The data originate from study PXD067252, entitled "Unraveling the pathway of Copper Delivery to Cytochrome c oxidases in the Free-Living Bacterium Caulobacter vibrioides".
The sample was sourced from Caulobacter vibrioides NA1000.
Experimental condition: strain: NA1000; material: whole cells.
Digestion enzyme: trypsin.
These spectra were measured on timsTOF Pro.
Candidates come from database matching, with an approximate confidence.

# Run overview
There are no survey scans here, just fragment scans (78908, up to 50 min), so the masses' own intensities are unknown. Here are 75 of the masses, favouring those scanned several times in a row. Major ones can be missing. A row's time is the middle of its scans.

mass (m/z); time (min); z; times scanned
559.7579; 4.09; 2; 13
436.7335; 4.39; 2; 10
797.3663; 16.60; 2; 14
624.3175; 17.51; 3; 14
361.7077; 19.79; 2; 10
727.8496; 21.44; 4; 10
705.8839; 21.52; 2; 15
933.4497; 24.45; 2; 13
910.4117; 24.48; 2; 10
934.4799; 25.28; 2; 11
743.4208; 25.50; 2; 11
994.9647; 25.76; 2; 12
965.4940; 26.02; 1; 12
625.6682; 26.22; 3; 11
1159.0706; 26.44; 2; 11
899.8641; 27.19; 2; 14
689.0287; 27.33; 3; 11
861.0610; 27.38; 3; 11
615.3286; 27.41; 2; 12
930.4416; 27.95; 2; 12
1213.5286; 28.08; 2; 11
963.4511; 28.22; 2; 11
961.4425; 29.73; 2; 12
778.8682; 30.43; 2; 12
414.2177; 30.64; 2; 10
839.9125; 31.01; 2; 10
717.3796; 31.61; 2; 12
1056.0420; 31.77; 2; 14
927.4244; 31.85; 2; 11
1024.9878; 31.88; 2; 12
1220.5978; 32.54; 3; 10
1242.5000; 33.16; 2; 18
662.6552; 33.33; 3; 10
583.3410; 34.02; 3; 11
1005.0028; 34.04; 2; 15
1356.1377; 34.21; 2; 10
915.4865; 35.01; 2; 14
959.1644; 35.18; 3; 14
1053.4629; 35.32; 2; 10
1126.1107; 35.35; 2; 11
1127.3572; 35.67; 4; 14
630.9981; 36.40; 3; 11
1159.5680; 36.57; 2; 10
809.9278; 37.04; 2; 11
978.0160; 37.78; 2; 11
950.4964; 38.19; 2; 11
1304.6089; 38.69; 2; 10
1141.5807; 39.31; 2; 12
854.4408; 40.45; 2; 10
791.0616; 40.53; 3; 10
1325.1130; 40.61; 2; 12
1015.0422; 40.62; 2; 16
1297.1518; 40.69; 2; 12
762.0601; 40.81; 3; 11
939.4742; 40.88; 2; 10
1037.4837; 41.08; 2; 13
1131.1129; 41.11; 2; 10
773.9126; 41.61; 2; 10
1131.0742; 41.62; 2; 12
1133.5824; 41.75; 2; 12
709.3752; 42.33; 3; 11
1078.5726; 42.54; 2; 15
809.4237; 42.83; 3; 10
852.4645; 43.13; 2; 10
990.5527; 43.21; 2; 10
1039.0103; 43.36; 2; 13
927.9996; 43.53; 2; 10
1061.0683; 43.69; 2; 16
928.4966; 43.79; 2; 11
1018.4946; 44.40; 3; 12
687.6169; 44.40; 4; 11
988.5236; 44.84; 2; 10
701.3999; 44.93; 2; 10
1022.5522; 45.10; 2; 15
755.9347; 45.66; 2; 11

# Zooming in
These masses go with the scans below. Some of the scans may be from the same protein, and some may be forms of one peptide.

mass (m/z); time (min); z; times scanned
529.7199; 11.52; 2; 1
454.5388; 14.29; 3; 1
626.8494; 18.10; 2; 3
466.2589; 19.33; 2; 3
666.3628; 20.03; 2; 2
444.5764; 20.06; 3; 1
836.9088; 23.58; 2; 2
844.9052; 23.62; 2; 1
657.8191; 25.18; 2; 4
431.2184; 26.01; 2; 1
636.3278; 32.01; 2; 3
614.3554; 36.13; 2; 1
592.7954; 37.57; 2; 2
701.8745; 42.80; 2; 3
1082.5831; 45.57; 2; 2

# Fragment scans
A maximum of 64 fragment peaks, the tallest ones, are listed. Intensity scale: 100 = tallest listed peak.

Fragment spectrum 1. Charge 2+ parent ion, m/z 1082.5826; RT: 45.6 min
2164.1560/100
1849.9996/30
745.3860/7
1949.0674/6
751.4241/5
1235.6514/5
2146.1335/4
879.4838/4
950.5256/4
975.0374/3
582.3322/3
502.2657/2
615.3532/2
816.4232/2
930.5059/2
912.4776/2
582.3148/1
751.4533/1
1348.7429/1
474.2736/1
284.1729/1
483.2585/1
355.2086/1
Proposed sequence: TNVPGLYAIGDIAGAPWLAHK
Match confidence: 99%
From: Dihydrolipoyl dehydrogenase (CCNA_01805, A0A0H3C955)
Assignments:
284.1729 → y2
355.2086 → y3
502.2657 → PGLYA internal
582.3322 → b6
615.3532 → PGLYAI internal
745.3860 → b7
751.4241 → y6
816.4232 → b8
879.4838 → y8
912.4776 → b9-NH3
950.5256 → y9
975.0374 → y19^2+
1235.6514 → y12
1348.7429 → y13
1849.9996 → y18
1949.0674 → y19
2164.1560 → precursor

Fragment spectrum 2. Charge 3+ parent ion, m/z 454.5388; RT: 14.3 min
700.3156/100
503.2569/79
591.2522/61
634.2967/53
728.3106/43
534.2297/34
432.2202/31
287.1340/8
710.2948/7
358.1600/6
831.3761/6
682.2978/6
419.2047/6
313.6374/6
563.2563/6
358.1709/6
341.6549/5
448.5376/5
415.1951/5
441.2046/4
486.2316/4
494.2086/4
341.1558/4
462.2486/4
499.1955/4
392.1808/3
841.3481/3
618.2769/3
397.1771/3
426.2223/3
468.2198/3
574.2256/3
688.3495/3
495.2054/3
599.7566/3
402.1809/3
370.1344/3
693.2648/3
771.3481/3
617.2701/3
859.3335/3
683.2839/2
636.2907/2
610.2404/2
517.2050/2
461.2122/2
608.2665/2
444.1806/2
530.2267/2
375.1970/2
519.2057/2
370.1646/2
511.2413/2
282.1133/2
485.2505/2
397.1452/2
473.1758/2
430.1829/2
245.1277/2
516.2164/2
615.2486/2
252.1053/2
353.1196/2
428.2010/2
Proposed sequence: FRDDGHMAGAER
Match confidence: 99%
From: Methyl-accepting chemotaxis protein McpM (CC_2317, Q9A5Y0)
Assignments:
287.1340 → y2-NH3
358.1709 → y3-NH3
375.1970 → y3
402.1809 → b3-NH3
415.1951 → y4-NH3
419.2047 → b3
430.1829 → b7^2+
432.2202 → y4
444.1806 → RDDG internal
448.5376 → precursor-H2O^3+
485.2505 → y5-H2O
486.2316 → y5-NH3
494.2086 → b9^2+
503.2569 → y5
516.2164 → b4-H2O
517.2050 → b4-NH3
534.2297 → b4
563.2563 → a5
574.2256 → b5-NH3
591.2522 → b5
617.2701 → y6-NH3
634.2967 → y6
700.3156 → a6
710.2948 → b6-H2O
728.3106 → b6
841.3481 → b7-H2O

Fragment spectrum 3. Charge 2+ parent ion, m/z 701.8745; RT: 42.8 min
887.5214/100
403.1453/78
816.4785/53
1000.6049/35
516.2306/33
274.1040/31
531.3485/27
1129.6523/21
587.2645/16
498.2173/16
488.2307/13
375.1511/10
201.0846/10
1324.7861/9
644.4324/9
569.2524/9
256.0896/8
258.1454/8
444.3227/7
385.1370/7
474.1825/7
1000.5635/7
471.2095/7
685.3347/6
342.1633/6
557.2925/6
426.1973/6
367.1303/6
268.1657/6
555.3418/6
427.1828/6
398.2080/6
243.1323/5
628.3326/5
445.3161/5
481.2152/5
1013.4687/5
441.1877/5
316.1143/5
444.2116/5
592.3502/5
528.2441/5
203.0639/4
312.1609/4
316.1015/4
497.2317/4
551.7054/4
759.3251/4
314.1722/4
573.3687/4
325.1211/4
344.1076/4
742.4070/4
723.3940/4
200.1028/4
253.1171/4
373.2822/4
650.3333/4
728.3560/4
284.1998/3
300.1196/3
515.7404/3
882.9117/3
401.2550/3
Proposed sequence: SDAELADGLSALIK
Match confidence: 99%
From: Methyl-accepting chemotaxis protein McpM (CC_2317, Q9A5Y0)
Assignments:
203.0639 → b2
243.1323 → EL internal
256.0896 → b3-H2O
258.1454 → GLS internal
274.1040 → b3
314.1722 → AEL internal
316.1143 → DAE internal
373.2822 → y3
375.1511 → a4
385.1370 → b4-H2O
403.1453 → b4
444.3227 → y4
498.2173 → b5-H2O
516.2306 → b5
531.3485 → y5
569.2524 → b6-H2O
587.2645 → b6
644.4324 → y6
759.3251 → b8
816.4785 → y8
887.5214 → y9
1000.6049 → y10
1129.6523 → y11

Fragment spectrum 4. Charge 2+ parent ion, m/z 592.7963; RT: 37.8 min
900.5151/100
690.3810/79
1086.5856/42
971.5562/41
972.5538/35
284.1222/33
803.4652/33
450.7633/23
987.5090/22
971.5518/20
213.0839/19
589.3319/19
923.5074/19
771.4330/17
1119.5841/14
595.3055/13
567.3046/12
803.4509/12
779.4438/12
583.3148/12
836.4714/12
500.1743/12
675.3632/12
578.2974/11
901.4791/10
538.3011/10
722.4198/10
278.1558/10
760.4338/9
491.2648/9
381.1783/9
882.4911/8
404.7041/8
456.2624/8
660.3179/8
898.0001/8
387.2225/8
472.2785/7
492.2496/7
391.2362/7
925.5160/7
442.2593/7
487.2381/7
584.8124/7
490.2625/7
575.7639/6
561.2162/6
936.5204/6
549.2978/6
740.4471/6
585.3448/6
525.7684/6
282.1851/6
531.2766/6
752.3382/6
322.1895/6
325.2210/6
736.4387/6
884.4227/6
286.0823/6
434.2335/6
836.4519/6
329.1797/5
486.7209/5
Proposed sequence: NM[Oxidation]SGGIAFLMK
Match confidence: 90%
From: Dihydrolipoyl dehydrogenase (CCNA_01805, A0A0H3C955)
Assignments:
278.1558 → y2
391.2362 → y3
538.3011 → y4
722.4198 → y6
779.4438 → y7
836.4714 → y8
923.5074 → y9

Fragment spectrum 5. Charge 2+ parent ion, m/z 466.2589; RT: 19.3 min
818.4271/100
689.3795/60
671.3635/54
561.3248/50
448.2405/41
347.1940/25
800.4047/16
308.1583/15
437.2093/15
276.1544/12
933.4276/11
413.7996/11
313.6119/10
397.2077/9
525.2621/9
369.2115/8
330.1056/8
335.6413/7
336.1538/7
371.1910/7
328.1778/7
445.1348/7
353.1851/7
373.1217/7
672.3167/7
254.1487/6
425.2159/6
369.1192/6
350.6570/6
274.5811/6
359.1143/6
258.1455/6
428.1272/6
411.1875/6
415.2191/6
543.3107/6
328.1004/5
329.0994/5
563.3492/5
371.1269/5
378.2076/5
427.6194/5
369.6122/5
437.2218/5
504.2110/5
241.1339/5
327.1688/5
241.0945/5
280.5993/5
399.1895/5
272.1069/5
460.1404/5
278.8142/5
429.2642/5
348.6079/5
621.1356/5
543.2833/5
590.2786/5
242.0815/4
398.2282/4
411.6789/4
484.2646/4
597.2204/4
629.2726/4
Proposed sequence: IEQLTAEK
Match confidence: 99%
From: Dihydrolipoyl dehydrogenase (CCNA_01805, A0A0H3C955)
Assignments:
258.1455 → y2-H2O
276.1544 → y2
347.1940 → y3
353.1851 → b3-H2O
371.1910 → b3
415.2191 → LTAE internal
448.2405 → y4
543.3107 → y5-H2O
561.3248 → y5
671.3635 → y6-H2O
689.3795 → y6
800.4047 → y7-H2O
818.4271 → y7

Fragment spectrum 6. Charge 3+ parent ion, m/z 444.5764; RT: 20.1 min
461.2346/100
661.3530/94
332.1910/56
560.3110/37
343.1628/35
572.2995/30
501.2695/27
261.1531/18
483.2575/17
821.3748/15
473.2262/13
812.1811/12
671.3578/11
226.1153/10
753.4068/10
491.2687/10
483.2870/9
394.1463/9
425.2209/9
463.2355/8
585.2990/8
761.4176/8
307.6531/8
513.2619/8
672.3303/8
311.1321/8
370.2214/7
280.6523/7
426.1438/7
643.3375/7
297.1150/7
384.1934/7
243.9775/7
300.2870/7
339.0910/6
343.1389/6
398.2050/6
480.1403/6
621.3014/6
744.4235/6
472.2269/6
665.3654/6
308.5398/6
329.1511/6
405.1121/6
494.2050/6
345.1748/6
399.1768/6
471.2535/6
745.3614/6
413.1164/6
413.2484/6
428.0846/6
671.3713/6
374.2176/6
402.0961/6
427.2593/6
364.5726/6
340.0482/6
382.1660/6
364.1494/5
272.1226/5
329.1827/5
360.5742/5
Proposed sequence: TKDGVAVTVEAGGK
Match confidence: 99%
From: Dihydrolipoyl dehydrogenase (CCNA_01805, A0A0H3C955)
Assignments:
261.1531 → y3
272.1226 → DGV internal
280.6523 → y6^2+
332.1910 → y4
343.1628 → DGVA internal
345.1748 → b3
384.1934 → b4-H2O
461.2346 → y5
483.2575 → b5-H2O
501.2695 → b5
560.3110 → y6
572.2995 → b6
643.3375 → y7-H2O
661.3530 → y7
671.3713 → b7

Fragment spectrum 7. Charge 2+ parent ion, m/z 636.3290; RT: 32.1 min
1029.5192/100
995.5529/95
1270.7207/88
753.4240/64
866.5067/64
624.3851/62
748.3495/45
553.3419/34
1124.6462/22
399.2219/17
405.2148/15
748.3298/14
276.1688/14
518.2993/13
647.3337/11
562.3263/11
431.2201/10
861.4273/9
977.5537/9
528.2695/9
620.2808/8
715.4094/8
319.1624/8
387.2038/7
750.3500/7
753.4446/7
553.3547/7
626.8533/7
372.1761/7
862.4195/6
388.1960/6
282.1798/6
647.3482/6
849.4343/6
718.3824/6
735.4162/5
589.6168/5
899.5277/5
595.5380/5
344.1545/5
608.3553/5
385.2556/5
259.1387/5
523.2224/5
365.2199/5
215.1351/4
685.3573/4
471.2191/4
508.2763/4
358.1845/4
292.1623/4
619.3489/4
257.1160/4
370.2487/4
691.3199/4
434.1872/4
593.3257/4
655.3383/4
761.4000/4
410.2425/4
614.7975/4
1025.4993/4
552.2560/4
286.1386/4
Proposed sequence: EIPAIGAVSDGDK
Match confidence: 98%
From: Dihydrolipoyl dehydrogenase (CCNA_01805, A0A0H3C955)
Assignments:
215.1351 → a2
282.1798 → IPA internal
319.1624 → y3
431.2201 → y9^2+
434.1872 → y4
620.2808 → y6
691.3199 → y7
748.3495 → y8
861.4273 → y9
1029.5192 → y11
Likely co-fragmented peptide: FKELEAPALPR/2 at m/z 635.86, with b2 276.1688, y3 385.2556, b3 405.2148, b4 518.2993, y5 553.3419, y6 624.3851, b5 647.3337, y7 753.4240, y8 866.5067, y9 995.5529

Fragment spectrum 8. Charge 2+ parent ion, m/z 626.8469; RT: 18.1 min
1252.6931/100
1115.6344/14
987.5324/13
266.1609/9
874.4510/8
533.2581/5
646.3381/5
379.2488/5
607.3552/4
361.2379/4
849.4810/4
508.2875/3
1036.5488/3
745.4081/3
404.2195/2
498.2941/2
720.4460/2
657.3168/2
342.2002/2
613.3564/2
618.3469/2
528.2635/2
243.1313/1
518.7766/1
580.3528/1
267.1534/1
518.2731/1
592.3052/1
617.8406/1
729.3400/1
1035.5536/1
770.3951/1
Proposed sequence: HKIEVIEGEAK
Match confidence: 99%
From: Dihydrolipoyl dehydrogenase (CCNA_01805, A0A0H3C955)
Assignments:
243.1313 → IE internal
266.1609 → b2
342.2002 → IEV internal
361.2379 → b3-H2O
379.2488 → b3
404.2195 → y4
508.2875 → b4
518.2731 → b9^2+
518.7766 → b9^2+ isotope
533.2581 → y5
607.3552 → b5
617.8406 → precursor-H2O^2+
618.3469 → precursor-NH3^2+
646.3381 → y6
720.4460 → b6
745.4081 → y7
849.4810 → b7
874.4510 → y8
987.5324 → y9
1035.5536 → b9
1115.6344 → y10
1252.6931 → precursor

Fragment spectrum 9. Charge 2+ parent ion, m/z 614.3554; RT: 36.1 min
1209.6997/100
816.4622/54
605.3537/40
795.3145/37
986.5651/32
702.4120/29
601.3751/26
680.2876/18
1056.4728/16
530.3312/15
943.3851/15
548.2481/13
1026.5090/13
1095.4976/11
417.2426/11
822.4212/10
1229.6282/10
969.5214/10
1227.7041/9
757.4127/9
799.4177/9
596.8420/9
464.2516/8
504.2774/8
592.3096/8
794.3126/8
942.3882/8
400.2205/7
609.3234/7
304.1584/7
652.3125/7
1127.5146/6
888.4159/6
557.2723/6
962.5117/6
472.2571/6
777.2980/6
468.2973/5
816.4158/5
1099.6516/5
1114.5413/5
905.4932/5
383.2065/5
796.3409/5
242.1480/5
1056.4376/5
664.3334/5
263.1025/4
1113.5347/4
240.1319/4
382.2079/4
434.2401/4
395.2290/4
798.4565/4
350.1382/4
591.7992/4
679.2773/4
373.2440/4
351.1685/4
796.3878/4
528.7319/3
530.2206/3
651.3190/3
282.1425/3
Proposed sequence: QLGLNTAIIER
Match confidence: 99%
From: Dihydrolipoyl dehydrogenase (CCNA_01805, A0A0H3C955)
Assignments:
242.1480 → b2
282.1425 → b3-NH3
304.1584 → y2
395.2290 → b4-NH3
400.2205 → y3-NH3
417.2426 → y3
530.3312 → y4
601.3751 → y5
605.3537 → precursor-H2O^2+
609.3234 → b6-H2O
702.4120 → y6
798.4565 → y7-H2O
799.4177 → y7-NH3
816.4622 → y7
969.5214 → y9-NH3
986.5651 → y9
1099.6516 → y10
1227.7041 → precursor

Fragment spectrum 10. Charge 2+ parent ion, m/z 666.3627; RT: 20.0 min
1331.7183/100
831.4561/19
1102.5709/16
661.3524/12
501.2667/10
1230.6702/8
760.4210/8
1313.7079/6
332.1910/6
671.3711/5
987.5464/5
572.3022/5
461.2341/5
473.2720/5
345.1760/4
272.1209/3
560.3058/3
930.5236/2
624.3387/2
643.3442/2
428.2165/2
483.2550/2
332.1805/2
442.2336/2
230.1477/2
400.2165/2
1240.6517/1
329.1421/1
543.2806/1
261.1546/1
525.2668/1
Same neutral mass as scan 6, in a different charge state and at about the same time. The peaks in common include scan 6's b5, b6, b7, y3, y4, y5, y6 and y7.
Proposed sequence: TKDGVAVTVEAGGK
Match confidence: 99%
From: Dihydrolipoyl dehydrogenase (CCNA_01805, A0A0H3C955)
Assignments:
230.1477 → b2
261.1546 → y3
332.1910 → y4
345.1760 → b3
400.2165 → KDGV internal
461.2341 → y5
473.2720 → a5
483.2550 → b5-H2O
501.2667 → b5
543.2806 → y6-NH3
560.3058 → y6
572.3022 → b6
643.3442 → y7-H2O
661.3524 → y7
671.3711 → b7
760.4210 → y8
831.4561 → y9
930.5236 → y10
987.5464 → y11
1102.5709 → y12
1230.6702 → y13
1331.7183 → precursor

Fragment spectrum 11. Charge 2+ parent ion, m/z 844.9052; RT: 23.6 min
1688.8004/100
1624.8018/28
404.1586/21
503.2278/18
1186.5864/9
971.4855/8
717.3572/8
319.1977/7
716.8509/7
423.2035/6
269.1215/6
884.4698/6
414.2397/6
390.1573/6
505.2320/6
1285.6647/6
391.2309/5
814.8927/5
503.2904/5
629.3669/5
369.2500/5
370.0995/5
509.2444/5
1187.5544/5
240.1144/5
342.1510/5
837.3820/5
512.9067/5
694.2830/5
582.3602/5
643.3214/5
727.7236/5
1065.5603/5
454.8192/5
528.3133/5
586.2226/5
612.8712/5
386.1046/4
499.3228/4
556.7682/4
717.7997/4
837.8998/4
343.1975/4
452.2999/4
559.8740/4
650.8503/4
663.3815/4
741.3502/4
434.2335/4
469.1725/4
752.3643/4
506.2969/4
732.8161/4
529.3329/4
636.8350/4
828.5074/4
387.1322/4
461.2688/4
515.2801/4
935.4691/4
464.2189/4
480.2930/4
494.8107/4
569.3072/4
Proposed sequence: NAAM[Oxidation]VSQSTDATHALR
Match confidence: 90%
From: Methyl-accepting chemotaxis protein McpM (CC_2317, Q9A5Y0)
Assignments:
387.1322 → b4-NH3
404.1586 → b4
503.2278 → b5
643.3214 → y12^2+
716.8509 → y13^2+
717.3572 → y13^2+ isotope
741.3502 → b8-CH4SO
752.3643 → y14^2+
884.4698 → y8
971.4855 → y9
1186.5864 → y11
1285.6647 → y12
1688.8004 → precursor

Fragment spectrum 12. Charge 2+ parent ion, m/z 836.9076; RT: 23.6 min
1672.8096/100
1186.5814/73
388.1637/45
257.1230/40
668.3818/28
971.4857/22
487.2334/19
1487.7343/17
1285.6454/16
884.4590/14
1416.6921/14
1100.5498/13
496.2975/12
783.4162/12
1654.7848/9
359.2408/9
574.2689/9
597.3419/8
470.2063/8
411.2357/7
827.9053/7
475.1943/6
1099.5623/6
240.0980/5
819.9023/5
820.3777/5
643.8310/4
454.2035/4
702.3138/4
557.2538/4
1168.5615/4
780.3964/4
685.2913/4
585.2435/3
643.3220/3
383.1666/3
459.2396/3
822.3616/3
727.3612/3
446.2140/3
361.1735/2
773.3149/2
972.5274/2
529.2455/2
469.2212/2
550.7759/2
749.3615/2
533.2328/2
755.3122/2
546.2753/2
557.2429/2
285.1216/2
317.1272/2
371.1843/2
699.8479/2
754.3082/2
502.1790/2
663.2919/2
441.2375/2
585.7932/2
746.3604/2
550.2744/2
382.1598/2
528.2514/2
Compared with scan 11, the neutral mass is about 16.00 Da lighter. Shared peaks include scan 11's y8, y9, y11, y12 and y12^2+. Moved by the same mass: that scan's b4 to 388.1637, b5 to 487.2334.
Proposed sequence: NAAMVSQSTDATHALR
Match confidence: 99%
From: Methyl-accepting chemotaxis protein McpM (CC_2317, Q9A5Y0)
Assignments:
240.0980 → b3-NH3
257.1230 → b3
359.2408 → y3
388.1637 → b4
459.2396 → a5
469.2212 → b5-H2O
470.2063 → b5-NH3
487.2334 → b5
496.2975 → y4
550.2744 → y10^2+
550.7759 → y10^2+ isotope
557.2429 → b6-NH3
574.2689 → b6
597.3419 → y5
643.3220 → y12^2+
668.3818 → y6
685.2913 → b7-NH3
699.8479 → y13-H2O^2+
702.3138 → b7
783.4162 → y7
827.9053 → precursor-H2O^2+
884.4590 → y8
971.4857 → y9
1099.5623 → y10
1168.5615 → y11-H2O
1186.5814 → y11
1285.6454 → y12
1416.6921 → y13
1487.7343 → y14
1672.8096 → precursor

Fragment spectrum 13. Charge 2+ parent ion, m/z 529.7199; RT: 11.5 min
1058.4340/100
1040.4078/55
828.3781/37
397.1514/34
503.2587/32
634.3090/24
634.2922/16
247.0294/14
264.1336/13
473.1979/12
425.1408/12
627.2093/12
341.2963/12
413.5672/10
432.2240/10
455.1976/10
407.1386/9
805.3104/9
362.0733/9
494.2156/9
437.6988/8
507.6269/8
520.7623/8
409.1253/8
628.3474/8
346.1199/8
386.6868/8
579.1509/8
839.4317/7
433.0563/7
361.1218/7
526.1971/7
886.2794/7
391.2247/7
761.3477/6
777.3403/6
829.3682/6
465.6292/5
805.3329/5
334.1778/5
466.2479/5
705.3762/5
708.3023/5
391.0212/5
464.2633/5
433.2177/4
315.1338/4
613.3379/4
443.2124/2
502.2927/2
Against scan 2, this peptide measures about 303.17 Da lighter. Shared peaks include that scan's y4, y5 and y6. Shifted by that mass: scan 2's b6 to 425.1408 (b4 here).
Proposed sequence: DDGHMAGAER
Match confidence: 90%
From: Methyl-accepting chemotaxis protein McpM (CC_2317, Q9A5Y0)
Assignments:
407.1386 → b4-H2O
425.1408 → b4
432.2240 → y4
503.2587 → y5
627.2093 → b6
634.2922 → y6
828.3781 → y8
1058.4340 → precursor

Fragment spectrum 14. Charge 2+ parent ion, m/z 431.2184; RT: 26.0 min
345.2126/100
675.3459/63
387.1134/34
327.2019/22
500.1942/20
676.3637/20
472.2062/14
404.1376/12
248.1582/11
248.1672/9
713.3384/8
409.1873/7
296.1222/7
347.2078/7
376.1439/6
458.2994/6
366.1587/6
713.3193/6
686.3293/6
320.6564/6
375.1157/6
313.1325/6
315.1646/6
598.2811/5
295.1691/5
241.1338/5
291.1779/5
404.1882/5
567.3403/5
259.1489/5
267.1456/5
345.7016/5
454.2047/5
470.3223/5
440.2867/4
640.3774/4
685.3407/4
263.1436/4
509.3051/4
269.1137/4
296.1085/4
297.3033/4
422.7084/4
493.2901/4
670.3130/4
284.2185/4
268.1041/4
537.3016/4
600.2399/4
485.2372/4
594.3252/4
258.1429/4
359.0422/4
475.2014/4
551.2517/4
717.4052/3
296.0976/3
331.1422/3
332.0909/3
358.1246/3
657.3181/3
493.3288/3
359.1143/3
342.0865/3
Proposed sequence: WGC[Carbamidomethyl]IPTK
Match confidence: 85%
From: Dihydrolipoyl dehydrogenase (CCNA_01805, A0A0H3C955)
Assignments:
248.1582 → y2
327.2019 → y3-H2O
331.1422 → GC[Carbamidomethyl]I internal
345.2126 → y3
376.1439 → a3
404.1376 → b3
422.7084 → precursor-NH3^2+
440.2867 → y4-H2O
458.2994 → y4
675.3459 → y6

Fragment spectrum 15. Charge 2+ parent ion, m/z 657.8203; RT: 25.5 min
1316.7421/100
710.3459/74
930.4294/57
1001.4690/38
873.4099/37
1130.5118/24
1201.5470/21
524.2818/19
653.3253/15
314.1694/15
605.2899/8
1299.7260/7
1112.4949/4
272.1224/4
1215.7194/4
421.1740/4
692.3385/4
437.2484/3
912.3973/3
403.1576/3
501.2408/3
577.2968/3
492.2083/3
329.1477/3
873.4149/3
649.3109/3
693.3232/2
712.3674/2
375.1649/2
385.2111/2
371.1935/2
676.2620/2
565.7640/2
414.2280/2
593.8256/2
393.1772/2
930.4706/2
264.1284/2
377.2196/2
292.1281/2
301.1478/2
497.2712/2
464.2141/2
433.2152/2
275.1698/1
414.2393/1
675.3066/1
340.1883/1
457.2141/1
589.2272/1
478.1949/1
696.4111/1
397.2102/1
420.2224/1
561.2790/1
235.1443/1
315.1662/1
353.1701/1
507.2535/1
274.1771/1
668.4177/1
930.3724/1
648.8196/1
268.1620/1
Proposed sequence: IAEAGYGESYVR
Match confidence: 99%
From: Methyl-accepting chemotaxis protein McpM (CC_2317, Q9A5Y0)
Assignments:
272.1224 → AEA internal
292.1281 → AGY internal
314.1694 → b3
329.1477 → AEAG internal
385.2111 → b4
420.2224 → y3-NH3
421.1740 → EAGY internal
437.2484 → y3
501.2408 → y9^2+
507.2535 → y4-NH3
524.2818 → y4
565.7640 → y10^2+
577.2968 → a6
605.2899 → b6
648.8196 → precursor-H2O^2+
649.3109 → precursor-NH3^2+
653.3253 → y5
692.3385 → y6-H2O
693.3232 → y6-NH3
710.3459 → y6
873.4099 → y7
930.4294 → y8
1001.4690 → y9
1112.4949 → y10-H2O
1130.5118 → y10
1201.5470 → y11

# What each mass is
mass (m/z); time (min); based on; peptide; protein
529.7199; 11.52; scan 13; DDGHMAGAER; Methyl-accepting chemotaxis protein McpM (Q9A5Y0)
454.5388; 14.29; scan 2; FRDDGHMAGAER; Methyl-accepting chemotaxis protein McpM (Q9A5Y0)
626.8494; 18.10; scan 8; HKIEVIEGEAK; Dihydrolipoyl dehydrogenase (A0A0H3C955)
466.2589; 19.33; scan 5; IEQLTAEK; Dihydrolipoyl dehydrogenase (A0A0H3C955)
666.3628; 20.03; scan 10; TKDGVAVTVEAGGK; Dihydrolipoyl dehydrogenase (A0A0H3C955)
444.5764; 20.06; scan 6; TKDGVAVTVEAGGK; Dihydrolipoyl dehydrogenase (A0A0H3C955)
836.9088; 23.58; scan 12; NAAMVSQSTDATHALR; Methyl-accepting chemotaxis protein McpM (Q9A5Y0)
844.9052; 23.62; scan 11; NAAM[Oxidation]VSQSTDATHALR; Methyl-accepting chemotaxis protein McpM (Q9A5Y0)
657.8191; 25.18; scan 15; IAEAGYGESYVR; Methyl-accepting chemotaxis protein McpM (Q9A5Y0)
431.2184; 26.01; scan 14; WGC[Carbamidomethyl]IPTK; Dihydrolipoyl dehydrogenase (A0A0H3C955)
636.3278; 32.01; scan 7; EIPAIGAVSDGDK; Dihydrolipoyl dehydrogenase (A0A0H3C955)
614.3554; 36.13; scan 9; QLGLNTAIIER; Dihydrolipoyl dehydrogenase (A0A0H3C955)
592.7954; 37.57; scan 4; NM[Oxidation]SGGIAFLMK; Dihydrolipoyl dehydrogenase (A0A0H3C955)
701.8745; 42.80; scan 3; SDAELADGLSALIK; Methyl-accepting chemotaxis protein McpM (Q9A5Y0)
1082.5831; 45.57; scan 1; TNVPGLYAIGDIAGAPWLAHK; Dihydrolipoyl dehydrogenase (A0A0H3C955)

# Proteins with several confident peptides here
- Scans 1, 4, 5, 6, 7, 8, 9, 10 and 14: 8 peptides of Dihydrolipoyl dehydrogenase (CCNA_01805, A0A0H3C955). These scans cover residues 25-35, 45-51, 93-103, 105-115, 152-164, 248-269 and 303-323 of its 466 residues.
- Scans 2, 3, 11, 12, 13 and 15: 5 peptides of Methyl-accepting chemotaxis protein McpM (CC_2317, Q9A5Y0). These scans cover residues 97-108, 117-128, 176-189 and 493-508 of its 555 residues.